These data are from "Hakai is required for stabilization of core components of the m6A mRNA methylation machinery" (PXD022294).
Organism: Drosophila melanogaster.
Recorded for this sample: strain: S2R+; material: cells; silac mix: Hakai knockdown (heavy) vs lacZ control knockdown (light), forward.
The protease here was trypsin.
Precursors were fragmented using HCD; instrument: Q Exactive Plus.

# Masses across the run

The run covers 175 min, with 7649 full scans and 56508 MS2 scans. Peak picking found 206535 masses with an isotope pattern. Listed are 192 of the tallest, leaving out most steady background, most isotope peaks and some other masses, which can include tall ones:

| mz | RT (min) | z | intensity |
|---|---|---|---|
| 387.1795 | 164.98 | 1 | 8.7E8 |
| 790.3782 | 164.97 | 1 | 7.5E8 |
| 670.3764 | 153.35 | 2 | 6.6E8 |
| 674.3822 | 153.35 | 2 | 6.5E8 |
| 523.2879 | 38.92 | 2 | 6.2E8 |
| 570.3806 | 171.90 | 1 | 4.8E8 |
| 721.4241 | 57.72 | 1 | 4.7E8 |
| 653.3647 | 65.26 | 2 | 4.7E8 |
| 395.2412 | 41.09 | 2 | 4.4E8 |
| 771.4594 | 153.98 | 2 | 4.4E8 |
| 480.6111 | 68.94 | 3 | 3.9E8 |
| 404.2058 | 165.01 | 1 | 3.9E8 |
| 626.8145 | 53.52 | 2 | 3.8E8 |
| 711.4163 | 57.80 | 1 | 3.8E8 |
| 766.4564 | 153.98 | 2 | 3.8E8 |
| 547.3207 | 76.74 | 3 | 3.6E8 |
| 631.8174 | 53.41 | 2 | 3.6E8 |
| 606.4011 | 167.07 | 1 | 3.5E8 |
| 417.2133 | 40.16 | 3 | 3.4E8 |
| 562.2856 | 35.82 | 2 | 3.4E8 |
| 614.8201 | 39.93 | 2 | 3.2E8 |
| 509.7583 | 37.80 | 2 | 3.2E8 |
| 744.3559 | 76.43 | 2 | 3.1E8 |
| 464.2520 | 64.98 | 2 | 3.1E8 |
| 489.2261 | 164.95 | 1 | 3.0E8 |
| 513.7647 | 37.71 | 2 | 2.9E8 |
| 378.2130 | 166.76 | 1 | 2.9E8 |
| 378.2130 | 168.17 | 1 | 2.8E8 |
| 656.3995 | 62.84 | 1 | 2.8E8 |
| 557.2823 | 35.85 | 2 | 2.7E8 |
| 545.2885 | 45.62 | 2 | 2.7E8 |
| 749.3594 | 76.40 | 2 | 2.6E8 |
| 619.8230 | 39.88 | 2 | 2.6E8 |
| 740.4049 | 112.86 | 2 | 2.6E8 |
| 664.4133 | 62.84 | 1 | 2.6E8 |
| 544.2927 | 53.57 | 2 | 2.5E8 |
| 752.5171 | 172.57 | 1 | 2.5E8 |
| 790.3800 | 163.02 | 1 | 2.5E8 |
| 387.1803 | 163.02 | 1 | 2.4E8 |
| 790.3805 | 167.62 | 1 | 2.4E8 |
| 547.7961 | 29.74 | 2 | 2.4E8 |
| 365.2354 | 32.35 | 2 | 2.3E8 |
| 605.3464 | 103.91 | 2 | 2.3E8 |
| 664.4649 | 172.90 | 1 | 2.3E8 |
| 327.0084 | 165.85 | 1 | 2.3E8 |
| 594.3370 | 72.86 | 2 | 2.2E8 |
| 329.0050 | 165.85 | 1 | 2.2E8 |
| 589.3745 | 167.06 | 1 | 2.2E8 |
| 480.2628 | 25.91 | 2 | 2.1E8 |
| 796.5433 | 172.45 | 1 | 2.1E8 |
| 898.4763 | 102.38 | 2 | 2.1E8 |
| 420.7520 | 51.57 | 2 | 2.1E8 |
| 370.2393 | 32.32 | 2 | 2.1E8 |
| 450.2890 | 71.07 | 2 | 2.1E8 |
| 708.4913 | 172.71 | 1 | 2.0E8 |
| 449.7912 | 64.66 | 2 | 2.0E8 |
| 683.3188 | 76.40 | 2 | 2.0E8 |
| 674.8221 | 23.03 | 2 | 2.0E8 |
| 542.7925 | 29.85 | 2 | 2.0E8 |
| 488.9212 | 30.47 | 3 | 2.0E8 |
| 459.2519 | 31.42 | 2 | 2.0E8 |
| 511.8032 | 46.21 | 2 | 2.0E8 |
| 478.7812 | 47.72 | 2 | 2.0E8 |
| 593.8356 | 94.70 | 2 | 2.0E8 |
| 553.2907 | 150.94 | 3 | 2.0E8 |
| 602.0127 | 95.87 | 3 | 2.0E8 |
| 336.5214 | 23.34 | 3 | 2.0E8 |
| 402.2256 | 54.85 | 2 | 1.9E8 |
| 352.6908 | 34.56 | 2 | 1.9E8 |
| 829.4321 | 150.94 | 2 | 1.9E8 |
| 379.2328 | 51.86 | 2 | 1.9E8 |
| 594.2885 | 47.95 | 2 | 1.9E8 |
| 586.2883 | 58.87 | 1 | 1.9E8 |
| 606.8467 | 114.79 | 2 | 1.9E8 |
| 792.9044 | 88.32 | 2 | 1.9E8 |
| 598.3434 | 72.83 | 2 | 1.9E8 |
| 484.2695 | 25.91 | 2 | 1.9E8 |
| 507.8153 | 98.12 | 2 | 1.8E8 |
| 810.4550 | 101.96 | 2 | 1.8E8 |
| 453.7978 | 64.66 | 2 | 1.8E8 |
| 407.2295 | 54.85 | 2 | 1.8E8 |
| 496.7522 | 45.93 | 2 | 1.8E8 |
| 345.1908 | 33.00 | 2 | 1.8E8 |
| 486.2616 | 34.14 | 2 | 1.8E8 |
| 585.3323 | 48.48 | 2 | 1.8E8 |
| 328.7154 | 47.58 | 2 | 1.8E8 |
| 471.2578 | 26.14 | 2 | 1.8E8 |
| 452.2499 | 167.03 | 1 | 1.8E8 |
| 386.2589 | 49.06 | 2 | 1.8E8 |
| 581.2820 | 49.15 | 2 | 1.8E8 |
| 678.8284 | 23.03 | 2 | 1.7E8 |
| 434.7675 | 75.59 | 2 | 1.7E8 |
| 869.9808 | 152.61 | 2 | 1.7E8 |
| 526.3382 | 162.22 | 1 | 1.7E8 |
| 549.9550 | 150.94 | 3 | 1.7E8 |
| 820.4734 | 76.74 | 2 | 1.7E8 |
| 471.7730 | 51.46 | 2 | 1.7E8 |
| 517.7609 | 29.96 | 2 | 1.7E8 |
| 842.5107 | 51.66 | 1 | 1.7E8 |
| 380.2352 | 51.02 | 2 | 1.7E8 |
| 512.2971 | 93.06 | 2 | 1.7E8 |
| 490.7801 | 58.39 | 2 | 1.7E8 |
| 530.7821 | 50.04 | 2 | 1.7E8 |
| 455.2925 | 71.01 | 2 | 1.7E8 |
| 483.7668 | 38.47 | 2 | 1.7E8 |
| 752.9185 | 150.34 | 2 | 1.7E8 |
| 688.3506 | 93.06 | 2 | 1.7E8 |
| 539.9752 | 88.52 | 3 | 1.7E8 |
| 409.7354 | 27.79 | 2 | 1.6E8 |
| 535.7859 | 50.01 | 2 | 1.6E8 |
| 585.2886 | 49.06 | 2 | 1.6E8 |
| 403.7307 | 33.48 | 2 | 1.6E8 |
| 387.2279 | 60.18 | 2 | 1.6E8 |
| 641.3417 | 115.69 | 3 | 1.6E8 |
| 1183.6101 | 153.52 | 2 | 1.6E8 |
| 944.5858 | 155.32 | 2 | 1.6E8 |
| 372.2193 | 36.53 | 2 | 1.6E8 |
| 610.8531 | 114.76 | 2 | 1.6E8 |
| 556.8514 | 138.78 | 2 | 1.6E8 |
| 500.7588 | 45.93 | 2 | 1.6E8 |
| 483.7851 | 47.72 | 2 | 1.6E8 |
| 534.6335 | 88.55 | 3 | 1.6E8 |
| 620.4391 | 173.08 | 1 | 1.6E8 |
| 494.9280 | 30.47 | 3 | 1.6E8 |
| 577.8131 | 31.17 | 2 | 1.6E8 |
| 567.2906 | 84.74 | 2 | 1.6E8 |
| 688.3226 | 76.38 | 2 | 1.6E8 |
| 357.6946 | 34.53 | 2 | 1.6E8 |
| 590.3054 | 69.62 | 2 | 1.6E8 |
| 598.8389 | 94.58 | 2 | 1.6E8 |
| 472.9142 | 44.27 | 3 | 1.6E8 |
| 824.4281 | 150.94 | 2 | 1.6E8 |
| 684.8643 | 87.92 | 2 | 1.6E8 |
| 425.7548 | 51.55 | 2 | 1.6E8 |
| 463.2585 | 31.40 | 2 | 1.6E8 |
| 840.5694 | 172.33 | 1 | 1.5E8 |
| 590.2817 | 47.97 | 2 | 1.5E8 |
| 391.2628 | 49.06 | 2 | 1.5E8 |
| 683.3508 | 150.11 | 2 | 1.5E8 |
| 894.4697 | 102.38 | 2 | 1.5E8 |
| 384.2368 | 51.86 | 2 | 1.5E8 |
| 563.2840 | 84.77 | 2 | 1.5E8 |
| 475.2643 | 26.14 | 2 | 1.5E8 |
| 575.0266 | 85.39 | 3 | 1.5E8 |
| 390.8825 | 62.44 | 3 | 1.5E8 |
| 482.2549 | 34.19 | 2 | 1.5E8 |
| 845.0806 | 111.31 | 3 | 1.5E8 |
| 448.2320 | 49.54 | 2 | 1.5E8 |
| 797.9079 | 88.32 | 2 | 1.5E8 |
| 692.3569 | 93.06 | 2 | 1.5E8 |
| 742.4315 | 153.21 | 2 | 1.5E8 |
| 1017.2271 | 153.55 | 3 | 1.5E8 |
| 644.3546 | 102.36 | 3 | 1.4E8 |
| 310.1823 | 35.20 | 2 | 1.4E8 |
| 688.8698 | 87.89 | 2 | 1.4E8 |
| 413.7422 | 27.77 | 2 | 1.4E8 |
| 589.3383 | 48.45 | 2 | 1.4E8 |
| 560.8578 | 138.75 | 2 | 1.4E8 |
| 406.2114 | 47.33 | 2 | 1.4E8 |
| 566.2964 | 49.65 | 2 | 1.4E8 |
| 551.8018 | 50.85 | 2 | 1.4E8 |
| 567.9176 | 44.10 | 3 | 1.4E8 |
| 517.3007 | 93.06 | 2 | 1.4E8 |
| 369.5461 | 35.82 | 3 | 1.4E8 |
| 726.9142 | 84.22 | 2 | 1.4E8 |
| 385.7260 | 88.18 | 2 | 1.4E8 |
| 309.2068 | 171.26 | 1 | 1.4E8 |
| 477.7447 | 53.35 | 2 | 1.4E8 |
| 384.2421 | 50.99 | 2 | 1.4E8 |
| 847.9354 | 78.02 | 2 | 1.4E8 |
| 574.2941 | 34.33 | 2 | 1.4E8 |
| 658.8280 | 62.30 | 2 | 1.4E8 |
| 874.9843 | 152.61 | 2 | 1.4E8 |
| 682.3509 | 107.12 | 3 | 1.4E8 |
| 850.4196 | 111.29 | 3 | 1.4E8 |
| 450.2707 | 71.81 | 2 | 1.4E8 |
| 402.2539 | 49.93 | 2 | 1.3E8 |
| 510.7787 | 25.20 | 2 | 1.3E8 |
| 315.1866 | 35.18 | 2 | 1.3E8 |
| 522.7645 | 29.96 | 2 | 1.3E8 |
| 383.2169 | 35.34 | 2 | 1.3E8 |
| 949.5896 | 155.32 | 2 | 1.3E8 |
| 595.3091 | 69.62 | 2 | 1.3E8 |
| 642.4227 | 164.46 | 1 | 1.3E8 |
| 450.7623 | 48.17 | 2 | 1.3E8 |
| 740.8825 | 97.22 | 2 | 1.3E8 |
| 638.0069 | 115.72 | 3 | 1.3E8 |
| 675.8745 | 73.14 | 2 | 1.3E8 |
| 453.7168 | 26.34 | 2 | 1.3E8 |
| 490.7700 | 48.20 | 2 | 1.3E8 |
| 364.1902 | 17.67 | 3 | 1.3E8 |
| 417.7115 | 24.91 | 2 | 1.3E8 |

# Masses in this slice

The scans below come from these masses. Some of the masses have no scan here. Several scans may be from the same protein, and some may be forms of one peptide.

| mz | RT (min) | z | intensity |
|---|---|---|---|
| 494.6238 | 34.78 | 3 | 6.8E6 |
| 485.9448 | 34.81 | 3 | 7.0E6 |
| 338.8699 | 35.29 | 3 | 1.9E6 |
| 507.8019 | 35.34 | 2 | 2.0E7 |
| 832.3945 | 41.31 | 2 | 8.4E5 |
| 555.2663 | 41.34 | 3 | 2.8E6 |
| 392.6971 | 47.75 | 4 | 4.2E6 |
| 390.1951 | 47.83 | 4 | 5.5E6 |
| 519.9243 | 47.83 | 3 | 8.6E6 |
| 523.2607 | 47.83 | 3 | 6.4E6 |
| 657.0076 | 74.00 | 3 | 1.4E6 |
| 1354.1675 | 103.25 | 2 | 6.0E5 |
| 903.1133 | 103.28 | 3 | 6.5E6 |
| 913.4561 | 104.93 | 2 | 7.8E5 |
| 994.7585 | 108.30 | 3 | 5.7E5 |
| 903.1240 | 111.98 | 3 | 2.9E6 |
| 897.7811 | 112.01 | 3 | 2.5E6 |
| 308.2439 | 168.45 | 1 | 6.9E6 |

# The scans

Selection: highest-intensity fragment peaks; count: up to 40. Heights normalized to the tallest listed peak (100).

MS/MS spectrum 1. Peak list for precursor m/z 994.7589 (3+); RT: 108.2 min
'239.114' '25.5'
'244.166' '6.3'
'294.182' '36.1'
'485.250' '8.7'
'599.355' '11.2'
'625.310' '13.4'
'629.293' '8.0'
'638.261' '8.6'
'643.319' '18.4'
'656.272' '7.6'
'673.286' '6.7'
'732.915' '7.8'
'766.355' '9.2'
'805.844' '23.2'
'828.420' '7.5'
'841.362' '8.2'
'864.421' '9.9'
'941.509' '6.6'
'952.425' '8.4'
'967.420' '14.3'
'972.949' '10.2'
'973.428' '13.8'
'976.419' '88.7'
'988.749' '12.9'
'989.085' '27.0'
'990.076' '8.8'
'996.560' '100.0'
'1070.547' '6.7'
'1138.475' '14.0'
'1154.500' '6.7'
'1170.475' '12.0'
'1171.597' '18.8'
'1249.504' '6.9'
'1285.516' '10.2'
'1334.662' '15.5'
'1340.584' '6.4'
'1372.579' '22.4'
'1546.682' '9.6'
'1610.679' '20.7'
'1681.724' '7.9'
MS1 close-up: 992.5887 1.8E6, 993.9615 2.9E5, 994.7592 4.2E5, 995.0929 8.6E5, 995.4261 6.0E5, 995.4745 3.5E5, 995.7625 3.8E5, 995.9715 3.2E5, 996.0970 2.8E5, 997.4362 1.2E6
Assignment: HTFVGTPC(+125.05)WM(+15.99)APEVM(+15.99)EQDHGYDFK
Match confidence: fairly high
Source protein: non-specific serine/threonine protein kinase (fray, A0A126GUV7)
Labelled peaks:
'239.114' '25.5' b2
'244.166' '6.3' none
'294.182' '36.1' y2
'485.250' '8.7' b4
'599.355' '11.2' none
'625.310' '13.4' b6-H2O
'629.293' '8.0' y5
'638.261' '8.6' none
'643.319' '18.4' b6
'656.272' '7.6' none
'673.286' '6.7' none
'732.915' '7.8' none
'766.355' '9.2' y6
'805.844' '23.2' y13²⁺
'828.420' '7.5' none
'841.362' '8.2' y14²⁺
'864.421' '9.9' none
'941.509' '6.6' none
'952.425' '8.4' none
'967.420' '14.3' none
'972.949' '10.2' none
'973.428' '13.8' precursor-CH4SO³⁺
'976.419' '88.7' none
'988.749' '12.9' precursor-H2O³⁺
'989.085' '27.0' precursor-NH3³⁺
'990.076' '8.8' none
'996.560' '100.0' none
'1070.547' '6.7' none
'1138.475' '14.0' y9
'1154.500' '6.7' b9
'1170.475' '12.0' y18²⁺
'1171.597' '18.8' none
'1249.504' '6.9' y20²⁺
'1285.516' '10.2' y10
'1334.662' '15.5' none
'1340.584' '6.4' none
'1372.579' '22.4' b11
'1546.682' '9.6' y13-CH4SO
'1610.679' '20.7' y13
'1681.724' '7.9' y14

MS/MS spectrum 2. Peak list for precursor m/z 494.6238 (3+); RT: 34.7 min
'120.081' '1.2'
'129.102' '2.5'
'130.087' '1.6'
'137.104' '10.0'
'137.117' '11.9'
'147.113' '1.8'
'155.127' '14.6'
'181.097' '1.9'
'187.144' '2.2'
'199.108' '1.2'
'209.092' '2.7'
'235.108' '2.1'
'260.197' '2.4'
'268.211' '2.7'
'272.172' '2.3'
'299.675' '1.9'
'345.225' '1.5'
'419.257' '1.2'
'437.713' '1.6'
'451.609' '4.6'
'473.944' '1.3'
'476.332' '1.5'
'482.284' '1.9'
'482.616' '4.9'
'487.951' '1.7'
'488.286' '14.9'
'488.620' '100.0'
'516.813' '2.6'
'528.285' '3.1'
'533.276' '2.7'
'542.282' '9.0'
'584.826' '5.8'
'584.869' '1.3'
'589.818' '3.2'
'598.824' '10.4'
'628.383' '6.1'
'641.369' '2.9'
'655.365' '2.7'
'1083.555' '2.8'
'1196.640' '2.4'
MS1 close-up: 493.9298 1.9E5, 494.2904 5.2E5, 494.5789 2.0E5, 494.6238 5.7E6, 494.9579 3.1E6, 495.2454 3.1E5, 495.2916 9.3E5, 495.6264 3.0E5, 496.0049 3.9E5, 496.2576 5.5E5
Assignment: EPSK(+8.01)R(+10.01)PTASELLK(+8.01)
Match confidence: fairly high
Source protein: non-specific serine/threonine protein kinase (fray, A0A126GUV7)
Labelled peaks:
'120.081' '1.2' none
'129.102' '2.5' none
'130.087' '1.6' none
'137.104' '10.0' none
'137.117' '11.9' y1-H2O
'147.113' '1.8' none
'155.127' '14.6' y1
'181.097' '1.9' none
'187.144' '2.2' none
'199.108' '1.2' a2
'209.092' '2.7' b2-H2O
'235.108' '2.1' none
'260.197' '2.4' none
'268.211' '2.7' y2
'272.172' '2.3' none
'299.675' '1.9' b5-H2O²⁺
'345.225' '1.5' none
'419.257' '1.2' y11³⁺
'437.713' '1.6' none
'451.609' '4.6' y12³⁺
'473.944' '1.3' none
'476.332' '1.5' none
'482.284' '1.9' none
'482.616' '4.9' none
'487.951' '1.7' none
'488.286' '14.9' none
'488.620' '100.0' precursor-H2O³⁺
'516.813' '2.6' y9²⁺
'528.285' '3.1' none
'533.276' '2.7' none
'542.282' '9.0' b10-H2O²⁺
'584.826' '5.8' none
'584.869' '1.3' y10²⁺
'589.818' '3.2' none
'598.824' '10.4' b11-H2O²⁺
'628.383' '6.1' y11²⁺
'641.369' '2.9' none
'655.365' '2.7' b12-H2O²⁺
'1083.555' '2.8' b10-H2O
'1196.640' '2.4' b11-H2O

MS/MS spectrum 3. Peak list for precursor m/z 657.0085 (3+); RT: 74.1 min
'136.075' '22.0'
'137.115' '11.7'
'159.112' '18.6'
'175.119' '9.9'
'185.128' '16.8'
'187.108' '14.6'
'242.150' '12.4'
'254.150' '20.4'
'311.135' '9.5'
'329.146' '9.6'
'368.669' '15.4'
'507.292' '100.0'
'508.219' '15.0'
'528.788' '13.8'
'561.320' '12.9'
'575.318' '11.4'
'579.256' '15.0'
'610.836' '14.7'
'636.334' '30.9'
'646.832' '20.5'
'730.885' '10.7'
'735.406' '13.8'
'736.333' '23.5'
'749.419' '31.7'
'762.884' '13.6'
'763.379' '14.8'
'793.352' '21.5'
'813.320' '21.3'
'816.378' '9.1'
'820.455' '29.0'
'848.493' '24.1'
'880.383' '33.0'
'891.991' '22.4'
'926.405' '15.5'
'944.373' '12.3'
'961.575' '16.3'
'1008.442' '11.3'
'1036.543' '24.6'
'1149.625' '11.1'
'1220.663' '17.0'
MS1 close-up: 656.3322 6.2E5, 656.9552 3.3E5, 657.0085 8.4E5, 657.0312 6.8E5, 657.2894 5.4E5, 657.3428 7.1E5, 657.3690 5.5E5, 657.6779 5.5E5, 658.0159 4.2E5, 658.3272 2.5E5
Assignment: KYLTQTLLQSGPSM(+15.99)ETR
Match confidence: fairly high
Source protein: non-specific serine/threonine protein kinase (fray, A0A126GUV7)
Labelled peaks:
'136.075' '22.0' Y immonium
'137.115' '11.7' none
'159.112' '18.6' none
'175.119' '9.9' y1
'185.128' '16.8' none
'187.108' '14.6' none
'242.150' '12.4' none
'254.150' '20.4' none
'311.135' '9.5' y5-H2O²⁺
'329.146' '9.6' internal SGPS
'368.669' '15.4' y6²⁺
'507.292' '100.0' none
'508.219' '15.0' none
'528.788' '13.8' none
'561.320' '12.9' none
'575.318' '11.4' none
'579.256' '15.0' none
'610.836' '14.7' none
'636.334' '30.9' none
'646.832' '20.5' none
'730.885' '10.7' none
'735.406' '13.8' b6
'736.333' '23.5' y6
'749.419' '31.7' none
'762.884' '13.6' none
'763.379' '14.8' none
'793.352' '21.5' y7
'813.320' '21.3' none
'816.378' '9.1' none
'820.455' '29.0' none
'848.493' '24.1' b7
'880.383' '33.0' y8
'891.991' '22.4' none
'926.405' '15.5' none
'944.373' '12.3' none
'961.575' '16.3' b8
'1008.442' '11.3' y9
'1036.543' '24.6' none
'1149.625' '11.1' none
'1220.663' '17.0' none
Further peaks fit a co-eluting peptide: TDMDHNVIVSDYAAM(+15.99)DR [z=3] - y4 508.219, y5 579.256, b7 813.320, b8 926.405

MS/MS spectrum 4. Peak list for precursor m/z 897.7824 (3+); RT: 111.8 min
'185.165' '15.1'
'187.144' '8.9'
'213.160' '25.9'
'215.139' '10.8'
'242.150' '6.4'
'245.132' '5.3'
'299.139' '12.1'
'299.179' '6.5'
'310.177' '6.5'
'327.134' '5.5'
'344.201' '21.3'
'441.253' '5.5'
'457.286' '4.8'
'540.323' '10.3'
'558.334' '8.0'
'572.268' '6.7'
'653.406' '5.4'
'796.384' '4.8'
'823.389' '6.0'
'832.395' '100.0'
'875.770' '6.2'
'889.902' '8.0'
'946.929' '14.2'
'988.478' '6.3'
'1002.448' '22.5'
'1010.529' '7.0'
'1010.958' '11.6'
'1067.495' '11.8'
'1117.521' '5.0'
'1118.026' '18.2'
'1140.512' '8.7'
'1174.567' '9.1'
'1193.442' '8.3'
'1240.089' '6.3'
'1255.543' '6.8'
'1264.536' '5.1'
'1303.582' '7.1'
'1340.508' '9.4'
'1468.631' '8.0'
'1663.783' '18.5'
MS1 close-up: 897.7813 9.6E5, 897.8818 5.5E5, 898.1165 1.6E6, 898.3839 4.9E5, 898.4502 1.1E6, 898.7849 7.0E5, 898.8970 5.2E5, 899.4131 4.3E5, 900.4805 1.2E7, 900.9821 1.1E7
Assignment: VLMLTLQNDPPTLDTGADDKDQYK
Match confidence: high
Source protein: non-specific serine/threonine protein kinase (fray, A0A126GUV7)
Labelled peaks:
'185.165' '15.1' a2
'187.144' '8.9' internal LT-CO
'213.160' '25.9' b2
'215.139' '10.8' internal LT
'242.150' '6.4' internal LQ
'245.132' '5.3' internal LM
'299.139' '12.1' none
'299.179' '6.5' none
'310.177' '6.5' y2
'327.134' '5.5' none
'344.201' '21.3' b3
'441.253' '5.5' none
'457.286' '4.8' b4
'540.323' '10.3' b5-H2O
'558.334' '8.0' b5
'572.268' '6.7' none
'653.406' '5.4' b6-H2O
'796.384' '4.8' y6
'823.389' '6.0' y15-H2O²⁺
'832.395' '100.0' y15²⁺
'875.770' '6.2' none
'889.902' '8.0' y16²⁺
'946.929' '14.2' y17²⁺
'988.478' '6.3' none
'1002.448' '22.5' y18-NH3²⁺
'1010.529' '7.0' b9-H2O
'1010.958' '11.6' y18²⁺
'1067.495' '11.8' y19²⁺
'1117.521' '5.0' none
'1118.026' '18.2' y20²⁺
'1140.512' '8.7' y10
'1174.567' '9.1' y21²⁺
'1193.442' '8.3' none
'1240.089' '6.3' y22²⁺
'1255.543' '6.8' y11
'1264.536' '5.1' none
'1303.582' '7.1' none
'1340.508' '9.4' none
'1468.631' '8.0' none
'1663.783' '18.5' y15

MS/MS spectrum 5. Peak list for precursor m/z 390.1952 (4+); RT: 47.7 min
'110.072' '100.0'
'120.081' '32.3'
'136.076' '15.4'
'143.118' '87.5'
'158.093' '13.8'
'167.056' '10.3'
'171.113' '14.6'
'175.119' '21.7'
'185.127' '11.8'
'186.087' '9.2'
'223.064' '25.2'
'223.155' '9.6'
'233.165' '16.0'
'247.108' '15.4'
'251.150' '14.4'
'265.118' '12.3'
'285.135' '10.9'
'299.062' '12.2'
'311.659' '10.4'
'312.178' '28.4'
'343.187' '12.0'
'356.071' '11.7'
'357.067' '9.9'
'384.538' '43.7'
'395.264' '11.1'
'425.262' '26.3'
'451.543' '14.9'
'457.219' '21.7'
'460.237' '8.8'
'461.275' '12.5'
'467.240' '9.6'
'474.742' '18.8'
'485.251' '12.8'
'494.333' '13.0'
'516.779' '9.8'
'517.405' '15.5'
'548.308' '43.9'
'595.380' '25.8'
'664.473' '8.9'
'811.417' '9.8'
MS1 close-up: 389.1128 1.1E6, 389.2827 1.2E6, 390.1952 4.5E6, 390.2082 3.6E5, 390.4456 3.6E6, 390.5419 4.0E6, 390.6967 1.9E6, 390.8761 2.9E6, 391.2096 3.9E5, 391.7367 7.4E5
Assignment: GLEYFHSNGQIHR
Match confidence: high
Source protein: non-specific serine/threonine protein kinase (fray, A0A126GUV7)
Labelled peaks:
'110.072' '100.0' H immonium
'120.081' '32.3' F immonium
'136.076' '15.4' Y immonium
'143.118' '87.5' a2
'158.093' '13.8' y1-NH3
'167.056' '10.3' none
'171.113' '14.6' b2
'175.119' '21.7' y1
'185.127' '11.8' none
'186.087' '9.2' internal GQ
'223.064' '25.2' none
'223.155' '9.6' internal IH-CO
'233.165' '16.0' none
'247.108' '15.4' none
'251.150' '14.4' internal IH
'265.118' '12.3' none
'285.135' '10.9' internal FH
'299.062' '12.2' none
'311.659' '10.4' none
'312.178' '28.4' y2
'343.187' '12.0' none
'356.071' '11.7' none
'357.067' '9.9' none
'384.538' '43.7' none
'395.264' '11.1' none
'425.262' '26.3' y3
'451.543' '14.9' none
'457.219' '21.7' none
'460.237' '8.8' none
'461.275' '12.5' none
'467.240' '9.6' none
'474.742' '18.8' y8²⁺
'485.251' '12.8' none
'494.333' '13.0' none
'516.779' '9.8' none
'517.405' '15.5' none
'548.308' '43.9' none
'595.380' '25.8' none
'664.473' '8.9' none
'811.417' '9.8' y7

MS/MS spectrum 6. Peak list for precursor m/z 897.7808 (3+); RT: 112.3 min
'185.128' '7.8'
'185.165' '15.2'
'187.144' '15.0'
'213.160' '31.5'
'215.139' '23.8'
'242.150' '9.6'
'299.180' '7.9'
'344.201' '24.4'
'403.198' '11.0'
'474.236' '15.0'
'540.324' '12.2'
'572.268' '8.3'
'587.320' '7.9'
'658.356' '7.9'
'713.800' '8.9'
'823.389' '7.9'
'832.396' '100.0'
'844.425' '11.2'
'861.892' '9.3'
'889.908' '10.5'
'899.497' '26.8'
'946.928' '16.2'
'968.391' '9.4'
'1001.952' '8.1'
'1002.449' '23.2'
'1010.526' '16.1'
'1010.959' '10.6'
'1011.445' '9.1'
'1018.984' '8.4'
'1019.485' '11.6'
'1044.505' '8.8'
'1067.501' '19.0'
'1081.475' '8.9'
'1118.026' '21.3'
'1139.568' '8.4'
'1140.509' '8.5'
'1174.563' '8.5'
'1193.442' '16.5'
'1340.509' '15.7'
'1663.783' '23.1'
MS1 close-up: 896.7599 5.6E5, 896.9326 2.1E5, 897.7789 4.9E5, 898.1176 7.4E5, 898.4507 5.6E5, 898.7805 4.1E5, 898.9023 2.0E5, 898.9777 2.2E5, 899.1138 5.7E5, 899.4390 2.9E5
Same precursor as scan 4 and at about the same time. Recurring here: scan 4's y15, y15²⁺, y16²⁺, y17²⁺, y18²⁺, y19²⁺, y20²⁺ and y21²⁺.
Assignment: VLMLTLQNDPPTLDTGADDKDQYK
Match confidence: fairly high
Source protein: non-specific serine/threonine protein kinase (fray, A0A126GUV7)
Labelled peaks:
'185.128' '7.8' none
'185.165' '15.2' a2
'187.144' '15.0' internal LT-CO
'213.160' '31.5' b2
'215.139' '23.8' internal LT
'242.150' '9.6' internal LQ
'299.180' '7.9' none
'344.201' '24.4' b3
'403.198' '11.0' none
'474.236' '15.0' none
'540.324' '12.2' b5-H2O
'572.268' '8.3' none
'587.320' '7.9' none
'658.356' '7.9' none
'713.800' '8.9' none
'823.389' '7.9' y15-H2O²⁺
'832.396' '100.0' y15²⁺
'844.425' '11.2' none
'861.892' '9.3' none
'889.908' '10.5' y16²⁺
'899.497' '26.8' none
'946.928' '16.2' y17²⁺
'968.391' '9.4' none
'1001.952' '8.1' y18-H2O²⁺
'1002.449' '23.2' y18-NH3²⁺
'1010.526' '16.1' b9-H2O
'1010.959' '10.6' y18²⁺
'1011.445' '9.1' none
'1018.984' '8.4' none
'1019.485' '11.6' none
'1044.505' '8.8' none
'1067.501' '19.0' y19²⁺
'1081.475' '8.9' none
'1118.026' '21.3' y20²⁺
'1139.568' '8.4' none
'1140.509' '8.5' y10
'1174.563' '8.5' y21²⁺
'1193.442' '16.5' none
'1340.509' '15.7' none
'1663.783' '23.1' y15

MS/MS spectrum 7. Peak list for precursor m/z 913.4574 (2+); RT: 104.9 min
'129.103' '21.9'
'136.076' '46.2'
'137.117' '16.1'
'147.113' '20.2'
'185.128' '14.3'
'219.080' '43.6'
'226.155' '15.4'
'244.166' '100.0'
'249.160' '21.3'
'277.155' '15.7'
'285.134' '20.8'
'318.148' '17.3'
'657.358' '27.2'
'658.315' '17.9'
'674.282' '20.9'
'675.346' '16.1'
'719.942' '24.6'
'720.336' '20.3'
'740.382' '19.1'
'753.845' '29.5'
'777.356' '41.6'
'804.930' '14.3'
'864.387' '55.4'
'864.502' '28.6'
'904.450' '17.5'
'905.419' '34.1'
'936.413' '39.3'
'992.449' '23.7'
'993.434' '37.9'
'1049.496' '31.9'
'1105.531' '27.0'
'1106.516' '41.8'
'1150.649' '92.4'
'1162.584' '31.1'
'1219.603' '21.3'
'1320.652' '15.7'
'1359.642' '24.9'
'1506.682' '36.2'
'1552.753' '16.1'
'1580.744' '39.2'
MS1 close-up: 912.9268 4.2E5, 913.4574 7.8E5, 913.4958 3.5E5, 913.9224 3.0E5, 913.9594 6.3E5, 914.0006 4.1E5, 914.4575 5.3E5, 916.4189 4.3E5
Assignment: YLTQTLLQ(+0.98)SGPSMETR
Match confidence: fairly high
Source protein: non-specific serine/threonine protein kinase (fray, A0A126GUV7)
Labelled peaks:
'129.103' '21.9' none
'136.076' '46.2' Y immonium
'137.117' '16.1' none
'147.113' '20.2' none
'185.128' '14.3' none
'219.080' '43.6' none
'226.155' '15.4' none
'244.166' '100.0' none
'249.160' '21.3' a2
'277.155' '15.7' b2
'285.134' '20.8' none
'318.148' '17.3' none
'657.358' '27.2' none
'658.315' '17.9' none
'674.282' '20.9' none
'675.346' '16.1' none
'719.942' '24.6' none
'720.336' '20.3' y6
'740.382' '19.1' none
'753.845' '29.5' none
'777.356' '41.6' y7
'804.930' '14.3' none
'864.387' '55.4' y8
'864.502' '28.6' none
'904.450' '17.5' precursor-H2O²⁺
'905.419' '34.1' none
'936.413' '39.3' none
'992.449' '23.7' none
'993.434' '37.9' y9
'1049.496' '31.9' none
'1105.531' '27.0' none
'1106.516' '41.8' y10
'1150.649' '92.4' none
'1162.584' '31.1' none
'1219.603' '21.3' y11
'1320.652' '15.7' y12
'1359.642' '24.9' none
'1506.682' '36.2' none
'1552.753' '16.1' none
'1580.744' '39.2' none

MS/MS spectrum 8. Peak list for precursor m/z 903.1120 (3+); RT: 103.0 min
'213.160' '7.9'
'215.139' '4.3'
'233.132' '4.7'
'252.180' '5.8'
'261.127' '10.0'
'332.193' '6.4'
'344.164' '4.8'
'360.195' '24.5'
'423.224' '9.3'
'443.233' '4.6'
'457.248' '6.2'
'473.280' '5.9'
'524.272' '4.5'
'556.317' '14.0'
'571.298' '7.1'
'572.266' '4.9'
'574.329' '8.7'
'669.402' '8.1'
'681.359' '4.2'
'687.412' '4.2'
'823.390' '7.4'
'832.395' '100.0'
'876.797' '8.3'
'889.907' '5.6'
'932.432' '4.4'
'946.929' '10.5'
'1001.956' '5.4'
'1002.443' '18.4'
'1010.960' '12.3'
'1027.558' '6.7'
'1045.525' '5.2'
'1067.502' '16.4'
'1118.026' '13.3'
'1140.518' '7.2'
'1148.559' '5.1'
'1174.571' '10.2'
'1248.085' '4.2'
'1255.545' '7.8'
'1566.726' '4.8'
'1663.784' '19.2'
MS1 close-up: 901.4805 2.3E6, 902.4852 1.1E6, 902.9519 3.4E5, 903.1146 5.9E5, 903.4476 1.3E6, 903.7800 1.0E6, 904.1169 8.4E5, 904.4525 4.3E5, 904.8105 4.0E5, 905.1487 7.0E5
Relative to scan 4, the neutral mass is about 15.99 Da heavier. Recurring here: that scan's y15, y15²⁺, y16²⁺, y17²⁺, y18²⁺, y19²⁺, y20²⁺ and y21²⁺. Moved by the same mass, divided by the ion's charge: that scan's b3 to 360.195, b4 to 473.280, b5 to 574.329, y22²⁺ to 1248.085.
Assignment: VLM(+15.99)LTLQNDPPTLDTGADDKDQYK
Match confidence: high
Source protein: non-specific serine/threonine protein kinase (fray, A0A126GUV7)
Labelled peaks:
'213.160' '7.9' b2
'215.139' '4.3' internal LT
'233.132' '4.7' internal LM(+15.99)-CO
'252.180' '5.8' none
'261.127' '10.0' internal LM(+15.99)
'332.193' '6.4' none
'344.164' '4.8' none
'360.195' '24.5' b3
'423.224' '9.3' none
'443.233' '4.6' none
'457.248' '6.2' none
'473.280' '5.9' b4
'524.272' '4.5' internal PPTLD
'556.317' '14.0' b5-H2O
'571.298' '7.1' none
'572.266' '4.9' none
'574.329' '8.7' b5
'669.402' '8.1' b6-H2O
'681.359' '4.2' y5
'687.412' '4.2' b6
'823.390' '7.4' y15-H2O²⁺
'832.395' '100.0' y15²⁺
'876.797' '8.3' none
'889.907' '5.6' y16²⁺
'932.432' '4.4' none
'946.929' '10.5' y17²⁺
'1001.956' '5.4' y18-H2O²⁺
'1002.443' '18.4' y18-NH3²⁺
'1010.960' '12.3' y18²⁺
'1027.558' '6.7' none
'1045.525' '5.2' none
'1067.502' '16.4' y19²⁺
'1118.026' '13.3' y20²⁺
'1140.518' '7.2' y10
'1148.559' '5.1' none
'1174.571' '10.2' y21²⁺
'1248.085' '4.2' y22²⁺
'1255.545' '7.8' y11
'1566.726' '4.8' y14
'1663.784' '19.2' y15

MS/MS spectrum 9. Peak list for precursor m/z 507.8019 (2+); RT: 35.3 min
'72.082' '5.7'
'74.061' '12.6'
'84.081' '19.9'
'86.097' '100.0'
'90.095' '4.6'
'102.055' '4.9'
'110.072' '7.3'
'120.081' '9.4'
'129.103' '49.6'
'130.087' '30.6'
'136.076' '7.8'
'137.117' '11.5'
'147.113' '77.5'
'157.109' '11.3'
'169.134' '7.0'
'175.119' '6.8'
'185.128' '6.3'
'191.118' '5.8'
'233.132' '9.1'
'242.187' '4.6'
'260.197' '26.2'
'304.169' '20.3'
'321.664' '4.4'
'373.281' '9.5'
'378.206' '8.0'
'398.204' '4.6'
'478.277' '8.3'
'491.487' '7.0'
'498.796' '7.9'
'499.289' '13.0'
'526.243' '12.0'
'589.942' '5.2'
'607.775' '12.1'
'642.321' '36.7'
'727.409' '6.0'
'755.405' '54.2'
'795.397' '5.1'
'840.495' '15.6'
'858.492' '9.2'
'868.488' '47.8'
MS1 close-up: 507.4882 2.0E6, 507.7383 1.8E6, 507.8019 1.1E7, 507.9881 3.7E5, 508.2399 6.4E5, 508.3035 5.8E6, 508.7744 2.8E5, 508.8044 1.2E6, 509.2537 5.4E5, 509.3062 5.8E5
Assignment: RPTASELLK
Match confidence: high
Source protein: non-specific serine/threonine protein kinase (fray, A0A126GUV7)
Labelled peaks:
'72.082' '5.7' none
'74.061' '12.6' T immonium
'84.081' '19.9' K-NH3 immonium
'86.097' '100.0' L/I immonium
'90.095' '4.6' none
'102.055' '4.9' E immonium
'110.072' '7.3' none
'120.081' '9.4' none
'129.103' '49.6' y1-H2O
'130.087' '30.6' y1-NH3
'136.076' '7.8' none
'137.117' '11.5' none
'147.113' '77.5' y1
'157.109' '11.3' none
'169.134' '7.0' none
'175.119' '6.8' none
'185.128' '6.3' none
'191.118' '5.8' none
'233.132' '9.1' none
'242.187' '4.6' y2-H2O
'260.197' '26.2' y2
'304.169' '20.3' none
'321.664' '4.4' b6²⁺
'373.281' '9.5' y3
'378.206' '8.0' b7²⁺
'398.204' '4.6' none
'478.277' '8.3' none
'491.487' '7.0' none
'498.796' '7.9' precursor-H2O²⁺
'499.289' '13.0' precursor-NH3²⁺
'526.243' '12.0' none
'589.942' '5.2' none
'607.775' '12.1' none
'642.321' '36.7' b6
'727.409' '6.0' a7
'755.405' '54.2' b7
'795.397' '5.1' none
'840.495' '15.6' a8
'858.492' '9.2' y8
'868.488' '47.8' b8

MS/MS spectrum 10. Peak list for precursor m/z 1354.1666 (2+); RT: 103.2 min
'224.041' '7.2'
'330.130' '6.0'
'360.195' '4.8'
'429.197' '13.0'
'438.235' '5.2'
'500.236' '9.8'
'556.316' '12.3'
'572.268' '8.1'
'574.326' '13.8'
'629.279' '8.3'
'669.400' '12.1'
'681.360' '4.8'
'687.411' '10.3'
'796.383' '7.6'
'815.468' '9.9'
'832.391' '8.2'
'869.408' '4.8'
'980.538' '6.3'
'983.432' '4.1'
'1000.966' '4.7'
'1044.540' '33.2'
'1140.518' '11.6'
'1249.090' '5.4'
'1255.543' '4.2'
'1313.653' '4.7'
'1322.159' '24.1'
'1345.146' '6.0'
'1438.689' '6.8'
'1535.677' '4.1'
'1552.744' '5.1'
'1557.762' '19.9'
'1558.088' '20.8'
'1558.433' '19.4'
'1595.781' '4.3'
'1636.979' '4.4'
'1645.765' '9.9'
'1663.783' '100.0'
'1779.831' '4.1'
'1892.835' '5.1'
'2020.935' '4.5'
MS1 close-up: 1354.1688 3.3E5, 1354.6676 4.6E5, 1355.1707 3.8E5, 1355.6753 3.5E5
Same neutral mass as scan 8, in a different charge state and at about the same time. Recurring here: scan 8's b3, b5, b6, y5, y10, y11, y15 and y15²⁺.
Assignment: VLM(+15.99)LTLQNDPPTLDTGADDKDQYK
Match confidence: fairly high
Source protein: non-specific serine/threonine protein kinase (fray, A0A126GUV7)
Labelled peaks:
'224.041' '7.2' none
'330.130' '6.0' none
'360.195' '4.8' b3
'429.197' '13.0' none
'438.235' '5.2' y3
'500.236' '9.8' none
'556.316' '12.3' b5-H2O
'572.268' '8.1' none
'574.326' '13.8' b5
'629.279' '8.3' none
'669.400' '12.1' b6-H2O
'681.360' '4.8' y5
'687.411' '10.3' b6
'796.383' '7.6' y6
'815.468' '9.9' b7
'832.391' '8.2' y15²⁺
'869.408' '4.8' none
'980.538' '6.3' b9-CH4SO
'983.432' '4.1' none
'1000.966' '4.7' none
'1044.540' '33.2' b9
'1140.518' '11.6' y10
'1249.090' '5.4' none
'1255.543' '4.2' y11
'1313.653' '4.7' none
'1322.159' '24.1' precursor-CH4SO²⁺
'1345.146' '6.0' precursor-H2O²⁺
'1438.689' '6.8' none
'1535.677' '4.1' none
'1552.744' '5.1' none
'1557.762' '19.9' none
'1558.088' '20.8' none
'1558.433' '19.4' none
'1595.781' '4.3' none
'1636.979' '4.4' none
'1645.765' '9.9' y15-H2O
'1663.783' '100.0' y15
'1779.831' '4.1' none
'1892.835' '5.1' y17
'2020.935' '4.5' none

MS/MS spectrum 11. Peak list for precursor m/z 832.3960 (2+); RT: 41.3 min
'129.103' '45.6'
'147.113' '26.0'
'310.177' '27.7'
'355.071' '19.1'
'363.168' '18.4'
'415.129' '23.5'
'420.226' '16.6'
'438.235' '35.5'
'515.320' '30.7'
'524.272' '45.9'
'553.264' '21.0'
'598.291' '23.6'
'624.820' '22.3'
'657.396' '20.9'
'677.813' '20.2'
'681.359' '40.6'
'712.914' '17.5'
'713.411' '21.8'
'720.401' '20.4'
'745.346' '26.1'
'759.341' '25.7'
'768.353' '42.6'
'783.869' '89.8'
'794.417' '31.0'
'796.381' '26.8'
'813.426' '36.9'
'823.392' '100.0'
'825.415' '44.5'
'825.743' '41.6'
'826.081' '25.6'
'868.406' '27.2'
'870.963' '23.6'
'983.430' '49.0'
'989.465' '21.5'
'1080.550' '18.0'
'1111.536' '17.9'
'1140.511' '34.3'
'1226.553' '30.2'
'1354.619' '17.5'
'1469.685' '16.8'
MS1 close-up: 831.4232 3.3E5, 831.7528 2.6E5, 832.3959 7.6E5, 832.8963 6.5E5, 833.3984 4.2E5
Compared with scan 4, this peptide measures about 1027.55 Da lighter. The peaks in common include that scan's y2, y6 and y10.
Assignment: PPTLDTGADDKDQYK
Match confidence: high
Source protein: non-specific serine/threonine protein kinase (fray, A0A126GUV7)
Labelled peaks:
'129.103' '45.6' y1-H2O
'147.113' '26.0' y1
'310.177' '27.7' y2
'355.071' '19.1' none
'363.168' '18.4' none
'415.129' '23.5' none
'420.226' '16.6' y3-H2O
'438.235' '35.5' y3
'515.320' '30.7' none
'524.272' '45.9' b5
'553.264' '21.0' y4
'598.291' '23.6' none
'624.820' '22.3' none
'657.396' '20.9' none
'677.813' '20.2' b13²⁺
'681.359' '40.6' y5
'712.914' '17.5' none
'713.411' '21.8' none
'720.401' '20.4' none
'745.346' '26.1' none
'759.341' '25.7' b14²⁺
'768.353' '42.6' none
'783.869' '89.8' y14²⁺
'794.417' '31.0' none
'796.381' '26.8' y6
'813.426' '36.9' none
'823.392' '100.0' precursor-H2O²⁺
'825.415' '44.5' none
'825.743' '41.6' none
'826.081' '25.6' none
'868.406' '27.2' b9
'870.963' '23.6' none
'983.430' '49.0' b10
'989.465' '21.5' none
'1080.550' '18.0' none
'1111.536' '17.9' b11
'1140.511' '34.3' y10
'1226.553' '30.2' b12
'1354.619' '17.5' b13
'1469.685' '16.8' y13

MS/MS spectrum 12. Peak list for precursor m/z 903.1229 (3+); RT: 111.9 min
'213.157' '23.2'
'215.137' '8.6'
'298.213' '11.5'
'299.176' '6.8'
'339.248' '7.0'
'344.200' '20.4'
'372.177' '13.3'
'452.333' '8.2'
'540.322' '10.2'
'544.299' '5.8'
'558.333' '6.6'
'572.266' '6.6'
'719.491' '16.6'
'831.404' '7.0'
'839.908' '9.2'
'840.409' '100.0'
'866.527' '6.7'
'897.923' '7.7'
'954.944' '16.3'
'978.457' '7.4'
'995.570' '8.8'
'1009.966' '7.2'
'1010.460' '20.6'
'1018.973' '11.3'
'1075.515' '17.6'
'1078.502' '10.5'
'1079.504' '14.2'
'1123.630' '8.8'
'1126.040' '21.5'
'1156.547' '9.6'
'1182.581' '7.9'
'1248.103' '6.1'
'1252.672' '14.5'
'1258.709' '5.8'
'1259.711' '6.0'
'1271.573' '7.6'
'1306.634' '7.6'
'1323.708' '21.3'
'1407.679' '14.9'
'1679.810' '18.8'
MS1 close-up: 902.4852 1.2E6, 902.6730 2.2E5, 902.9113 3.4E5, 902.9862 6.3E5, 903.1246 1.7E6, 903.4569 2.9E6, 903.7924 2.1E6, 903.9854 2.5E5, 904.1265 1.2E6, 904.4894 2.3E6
Relative to scan 4, this peptide measures about 16.02 Da heavier. The peaks in common include that scan's b2, b3 and b5. Moved by the same mass, divided by the ion's charge: scan 4's y10 to 1156.547, y11 to 1271.573, y15 to 1679.810, y15²⁺ to 840.409, y16²⁺ to 897.923.
Assignment: VLMLTLQNDPPTLDTGADDK(+8.01)DQYK(+8.01)
Match confidence: fairly high
Source protein: non-specific serine/threonine protein kinase (fray, A0A126GUV7)
Labelled peaks:
'213.157' '23.2' b2
'215.137' '8.6' none
'298.213' '11.5' none
'299.176' '6.8' none
'339.248' '7.0' none
'344.200' '20.4' b3
'372.177' '13.3' none
'452.333' '8.2' none
'540.322' '10.2' b5-H2O
'544.299' '5.8' none
'558.333' '6.6' b5
'572.266' '6.6' none
'719.491' '16.6' none
'831.404' '7.0' y15-H2O²⁺
'839.908' '9.2' none
'840.409' '100.0' y15²⁺
'866.527' '6.7' none
'897.923' '7.7' y16²⁺
'954.944' '16.3' y17²⁺
'978.457' '7.4' none
'995.570' '8.8' none
'1009.966' '7.2' y18-H2O²⁺
'1010.460' '20.6' y18-NH3²⁺
'1018.973' '11.3' y18²⁺
'1075.515' '17.6' y19²⁺
'1078.502' '10.5' none
'1079.504' '14.2' none
'1123.630' '8.8' none
'1126.040' '21.5' y20²⁺
'1156.547' '9.6' y10
'1182.581' '7.9' y21²⁺
'1248.103' '6.1' y22²⁺
'1252.672' '14.5' none
'1258.709' '5.8' none
'1259.711' '6.0' none
'1271.573' '7.6' y11
'1306.634' '7.6' none
'1323.708' '21.3' b12
'1407.679' '14.9' none
'1679.810' '18.8' y15

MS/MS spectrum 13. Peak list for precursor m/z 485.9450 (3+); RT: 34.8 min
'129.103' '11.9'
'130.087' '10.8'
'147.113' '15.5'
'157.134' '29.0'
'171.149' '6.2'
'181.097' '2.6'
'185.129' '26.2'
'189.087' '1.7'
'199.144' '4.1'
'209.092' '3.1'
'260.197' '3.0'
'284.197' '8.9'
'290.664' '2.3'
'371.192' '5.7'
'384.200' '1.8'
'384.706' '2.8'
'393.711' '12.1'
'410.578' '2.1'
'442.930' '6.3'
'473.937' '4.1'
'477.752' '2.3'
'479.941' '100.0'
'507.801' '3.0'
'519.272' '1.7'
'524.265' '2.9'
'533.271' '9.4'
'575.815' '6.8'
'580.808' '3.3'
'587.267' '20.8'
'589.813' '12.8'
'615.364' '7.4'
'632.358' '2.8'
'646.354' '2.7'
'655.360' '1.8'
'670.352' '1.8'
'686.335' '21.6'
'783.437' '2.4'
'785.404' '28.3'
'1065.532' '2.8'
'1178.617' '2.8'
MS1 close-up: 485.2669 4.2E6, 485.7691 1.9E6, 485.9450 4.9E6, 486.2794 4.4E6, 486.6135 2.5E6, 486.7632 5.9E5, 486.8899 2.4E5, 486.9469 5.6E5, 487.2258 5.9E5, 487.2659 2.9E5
Against scan 2, the neutral mass is about 26.04 Da lighter. Moved by the same mass, divided by the ion's charge: scan 2's y11²⁺ to 615.364, y11³⁺ to 410.578, y12³⁺ to 442.930.
Assignment: EPSKRPTASELLK
Match confidence: fairly high
Source protein: non-specific serine/threonine protein kinase (fray, A0A126GUV7)
Labelled peaks:
'129.103' '11.9' y1-H2O
'130.087' '10.8' y1-NH3
'147.113' '15.5' y1
'157.134' '29.0' none
'171.149' '6.2' none
'181.097' '2.6' none
'185.129' '26.2' none
'189.087' '1.7' none
'199.144' '4.1' none
'209.092' '3.1' b2-H2O
'260.197' '3.0' y2
'284.197' '8.9' none
'290.664' '2.3' b5-H2O²⁺
'371.192' '5.7' none
'384.200' '1.8' none
'384.706' '2.8' none
'393.711' '12.1' none
'410.578' '2.1' y11³⁺
'442.930' '6.3' y12³⁺
'473.937' '4.1' none
'477.752' '2.3' b9²⁺
'479.941' '100.0' precursor-H2O³⁺
'507.801' '3.0' y9²⁺
'519.272' '1.7' none
'524.265' '2.9' none
'533.271' '9.4' b10-H2O²⁺
'575.815' '6.8' none
'580.808' '3.3' none
'587.267' '20.8' none
'589.813' '12.8' b11-H2O²⁺
'615.364' '7.4' y11²⁺
'632.358' '2.8' none
'646.354' '2.7' b12-H2O²⁺
'655.360' '1.8' b12²⁺
'670.352' '1.8' none
'686.335' '21.6' none
'783.437' '2.4' none
'785.404' '28.3' none
'1065.532' '2.8' b10-H2O
'1178.617' '2.8' b11-H2O

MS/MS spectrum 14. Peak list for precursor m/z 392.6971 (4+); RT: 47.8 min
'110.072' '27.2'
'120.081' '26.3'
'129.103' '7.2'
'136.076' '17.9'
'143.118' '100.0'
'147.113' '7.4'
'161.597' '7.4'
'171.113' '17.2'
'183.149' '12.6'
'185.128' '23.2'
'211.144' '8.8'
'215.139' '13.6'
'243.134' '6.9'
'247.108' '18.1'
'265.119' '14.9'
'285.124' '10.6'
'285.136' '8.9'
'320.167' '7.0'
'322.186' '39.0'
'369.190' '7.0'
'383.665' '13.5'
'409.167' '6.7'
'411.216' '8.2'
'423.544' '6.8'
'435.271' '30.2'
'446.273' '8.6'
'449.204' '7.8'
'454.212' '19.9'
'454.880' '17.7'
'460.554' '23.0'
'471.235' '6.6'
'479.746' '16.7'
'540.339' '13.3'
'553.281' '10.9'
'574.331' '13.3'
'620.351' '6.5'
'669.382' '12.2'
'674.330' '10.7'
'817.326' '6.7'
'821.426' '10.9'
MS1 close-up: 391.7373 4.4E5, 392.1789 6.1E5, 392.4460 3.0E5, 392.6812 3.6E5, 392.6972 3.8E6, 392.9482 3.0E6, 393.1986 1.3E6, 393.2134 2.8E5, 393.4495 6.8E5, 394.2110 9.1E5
Against scan 5, this peptide measures about 10.01 Da heavier. The peaks in common include that scan's b2. Shifted by that mass, divided by the ion's charge: that scan's y1 to 185.128, y2 to 322.186, y3 to 435.271, y7 to 821.426, y8²⁺ to 479.746.
Assignment: GLEYFHSNGQIHR(+10.01)
Match confidence: high
Source protein: non-specific serine/threonine protein kinase (fray, A0A126GUV7)
Labelled peaks:
'110.072' '27.2' H immonium
'120.081' '26.3' F immonium
'129.103' '7.2' none
'136.076' '17.9' Y immonium
'143.118' '100.0' a2
'147.113' '7.4' none
'161.597' '7.4' y2²⁺
'171.113' '17.2' b2
'183.149' '12.6' none
'185.128' '23.2' y1
'211.144' '8.8' none
'215.139' '13.6' internal LE-CO
'243.134' '6.9' internal LE
'247.108' '18.1' none
'265.119' '14.9' none
'285.124' '10.6' none
'285.136' '8.9' internal FH
'320.167' '7.0' y8³⁺
'322.186' '39.0' y2
'369.190' '7.0' y9³⁺
'383.665' '13.5' none
'409.167' '6.7' none
'411.216' '8.2' y7²⁺
'423.544' '6.8' y10³⁺
'435.271' '30.2' y3
'446.273' '8.6' none
'449.204' '7.8' none
'454.212' '19.9' none
'454.880' '17.7' none
'460.554' '23.0' none
'471.235' '6.6' y8-NH3²⁺
'479.746' '16.7' y8²⁺
'540.339' '13.3' none
'553.281' '10.9' y9²⁺
'574.331' '13.3' none
'620.351' '6.5' y5
'669.382' '12.2' none
'674.330' '10.7' none
'817.326' '6.7' none
'821.426' '10.9' y7

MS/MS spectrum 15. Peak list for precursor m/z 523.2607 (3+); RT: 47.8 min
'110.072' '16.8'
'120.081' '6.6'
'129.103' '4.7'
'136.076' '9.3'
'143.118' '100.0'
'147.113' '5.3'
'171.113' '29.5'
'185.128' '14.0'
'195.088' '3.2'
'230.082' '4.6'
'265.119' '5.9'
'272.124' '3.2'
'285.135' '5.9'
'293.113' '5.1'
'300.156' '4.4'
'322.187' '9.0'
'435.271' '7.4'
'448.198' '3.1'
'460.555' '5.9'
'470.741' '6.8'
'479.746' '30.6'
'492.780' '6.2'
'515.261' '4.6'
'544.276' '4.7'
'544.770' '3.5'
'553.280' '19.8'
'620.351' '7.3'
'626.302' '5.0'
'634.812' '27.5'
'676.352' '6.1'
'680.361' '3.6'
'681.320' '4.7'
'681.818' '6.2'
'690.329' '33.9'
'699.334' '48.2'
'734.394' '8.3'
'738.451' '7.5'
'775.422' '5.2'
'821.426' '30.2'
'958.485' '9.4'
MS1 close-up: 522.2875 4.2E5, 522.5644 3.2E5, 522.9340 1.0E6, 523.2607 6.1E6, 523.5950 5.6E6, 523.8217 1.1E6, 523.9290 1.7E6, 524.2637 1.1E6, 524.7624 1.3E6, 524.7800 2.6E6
Same neutral mass as scan 14, in a different charge state and at about the same time. Shared peaks include that scan's b2, y1, y2, y3, y5, y7, y8²⁺ and y9²⁺.
Assignment: GLEYFHSNGQIHR(+10.01)
Match confidence: high
Source protein: non-specific serine/threonine protein kinase (fray, A0A126GUV7)
Labelled peaks:
'110.072' '16.8' H immonium
'120.081' '6.6' F immonium
'129.103' '4.7' none
'136.076' '9.3' Y immonium
'143.118' '100.0' a2
'147.113' '5.3' none
'171.113' '29.5' b2
'185.128' '14.0' y1
'195.088' '3.2' none
'230.082' '4.6' none
'265.119' '5.9' internal EY-CO
'272.124' '3.2' none
'285.135' '5.9' internal FH
'293.113' '5.1' internal EY
'300.156' '4.4' b3
'322.187' '9.0' y2
'435.271' '7.4' y3
'448.198' '3.1' internal YFH
'460.555' '5.9' none
'470.741' '6.8' y8-H2O²⁺
'479.746' '30.6' y8²⁺
'492.780' '6.2' none
'515.261' '4.6' none
'544.276' '4.7' y9-H2O²⁺
'544.770' '3.5' y9-NH3²⁺
'553.280' '19.8' y9²⁺
'620.351' '7.3' y5
'626.302' '5.0' y10-NH3²⁺
'634.812' '27.5' y10²⁺
'676.352' '6.1' none
'680.361' '3.6' none
'681.320' '4.7' none
'681.818' '6.2' none
'690.329' '33.9' y11-H2O²⁺
'699.334' '48.2' y11²⁺
'734.394' '8.3' y6
'738.451' '7.5' none
'775.422' '5.2' none
'821.426' '30.2' y7
'958.485' '9.4' y8

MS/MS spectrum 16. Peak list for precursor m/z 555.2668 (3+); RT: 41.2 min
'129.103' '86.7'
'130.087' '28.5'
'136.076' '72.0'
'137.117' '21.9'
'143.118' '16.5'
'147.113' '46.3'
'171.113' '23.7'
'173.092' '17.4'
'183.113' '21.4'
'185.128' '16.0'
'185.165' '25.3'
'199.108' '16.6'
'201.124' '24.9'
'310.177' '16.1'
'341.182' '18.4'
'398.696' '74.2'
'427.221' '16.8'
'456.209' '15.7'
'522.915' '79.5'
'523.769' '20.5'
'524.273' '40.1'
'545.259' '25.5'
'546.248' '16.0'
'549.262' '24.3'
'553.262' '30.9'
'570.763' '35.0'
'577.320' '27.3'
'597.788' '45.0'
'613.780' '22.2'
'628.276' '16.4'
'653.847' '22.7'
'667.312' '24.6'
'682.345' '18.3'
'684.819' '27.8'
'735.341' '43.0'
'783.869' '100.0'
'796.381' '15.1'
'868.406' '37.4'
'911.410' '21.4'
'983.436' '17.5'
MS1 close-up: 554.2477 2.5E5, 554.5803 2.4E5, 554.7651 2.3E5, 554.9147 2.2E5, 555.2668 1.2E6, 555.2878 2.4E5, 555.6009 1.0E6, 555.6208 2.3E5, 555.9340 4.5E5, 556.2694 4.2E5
The same neutral mass as scan 11, in a different charge state and at about the same time. The peaks in common include scan 11's b5, b9, b10, y1, y2, y4, y6 and y14²⁺.
Assignment: PPTLDTGADDKDQYK
Match confidence: high
Source protein: non-specific serine/threonine protein kinase (fray, A0A126GUV7)
Labelled peaks:
'129.103' '86.7' y1-H2O
'130.087' '28.5' y1-NH3
'136.076' '72.0' Y immonium
'137.117' '21.9' none
'143.118' '16.5' none
'147.113' '46.3' y1
'171.113' '23.7' internal PT-CO
'173.092' '17.4' none
'183.113' '21.4' none
'185.128' '16.0' none
'185.165' '25.3' none
'199.108' '16.6' internal PT
'201.124' '24.9' none
'310.177' '16.1' y2
'341.182' '18.4' y5²⁺
'398.696' '74.2' y6²⁺
'427.221' '16.8' internal PTLD
'456.209' '15.7' y7²⁺
'522.915' '79.5' y14³⁺
'523.769' '20.5' none
'524.273' '40.1' b5
'545.259' '25.5' none
'546.248' '16.0' none
'549.262' '24.3' precursor-H2O³⁺
'553.262' '30.9' y4
'570.763' '35.0' y10²⁺
'577.320' '27.3' none
'597.788' '45.0' none
'613.780' '22.2' b12²⁺
'628.276' '16.4' y11²⁺
'653.847' '22.7' none
'667.312' '24.6' none
'682.345' '18.3' b7
'684.819' '27.8' y12²⁺
'735.341' '43.0' y13²⁺
'783.869' '100.0' y14²⁺
'796.381' '15.1' y6
'868.406' '37.4' b9
'911.410' '21.4' y7
'983.436' '17.5' b10

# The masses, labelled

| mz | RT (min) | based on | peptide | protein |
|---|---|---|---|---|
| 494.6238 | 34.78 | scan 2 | EPSK(+8.01)R(+10.01)PTASELLK(+8.01) | fray |
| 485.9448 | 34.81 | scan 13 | EPSKRPTASELLK | fray |
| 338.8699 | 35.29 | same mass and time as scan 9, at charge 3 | RPTASELLK | fray |
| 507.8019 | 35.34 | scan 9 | RPTASELLK | fray |
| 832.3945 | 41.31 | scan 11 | PPTLDTGADDKDQYK | fray |
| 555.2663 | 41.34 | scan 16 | PPTLDTGADDKDQYK | fray |
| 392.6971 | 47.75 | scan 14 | GLEYFHSNGQIHR(+10.01) | fray |
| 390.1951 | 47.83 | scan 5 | GLEYFHSNGQIHR | fray |
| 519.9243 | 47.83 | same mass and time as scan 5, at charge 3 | GLEYFHSNGQIHR | fray |
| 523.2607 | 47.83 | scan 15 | GLEYFHSNGQIHR(+10.01) | fray |
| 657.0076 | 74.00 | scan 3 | KYLTQTLLQSGPSM(+15.99)ETR | fray |
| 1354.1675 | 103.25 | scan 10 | VLM(+15.99)LTLQNDPPTLDTGADDKDQYK | fray |
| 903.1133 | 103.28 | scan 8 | VLM(+15.99)LTLQNDPPTLDTGADDKDQYK | fray |
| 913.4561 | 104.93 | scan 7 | YLTQTLLQ(+0.98)SGPSMETR | fray |
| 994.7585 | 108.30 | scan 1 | HTFVGTPC(+125.05)WM(+15.99)APEVM(+15.99)EQDHGYDFK | fray |
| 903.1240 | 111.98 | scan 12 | VLMLTLQNDPPTLDTGADDK(+8.01)DQYK(+8.01) | fray |
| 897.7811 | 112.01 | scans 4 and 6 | VLMLTLQNDPPTLDTGADDKDQYK | fray |
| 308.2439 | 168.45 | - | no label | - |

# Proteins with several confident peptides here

- Scans 1, 2, 3, 4, 5, 6, 7, 8, 9, 10, 11, 12, 13, 14, 15 and 16: 8 peptides of non-specific serine/threonine protein kinase (fray, A0A126GUV7). These scans cover residues 309-321, 360-383, 411-434, 451-463 and 474-490 of its 707 residues.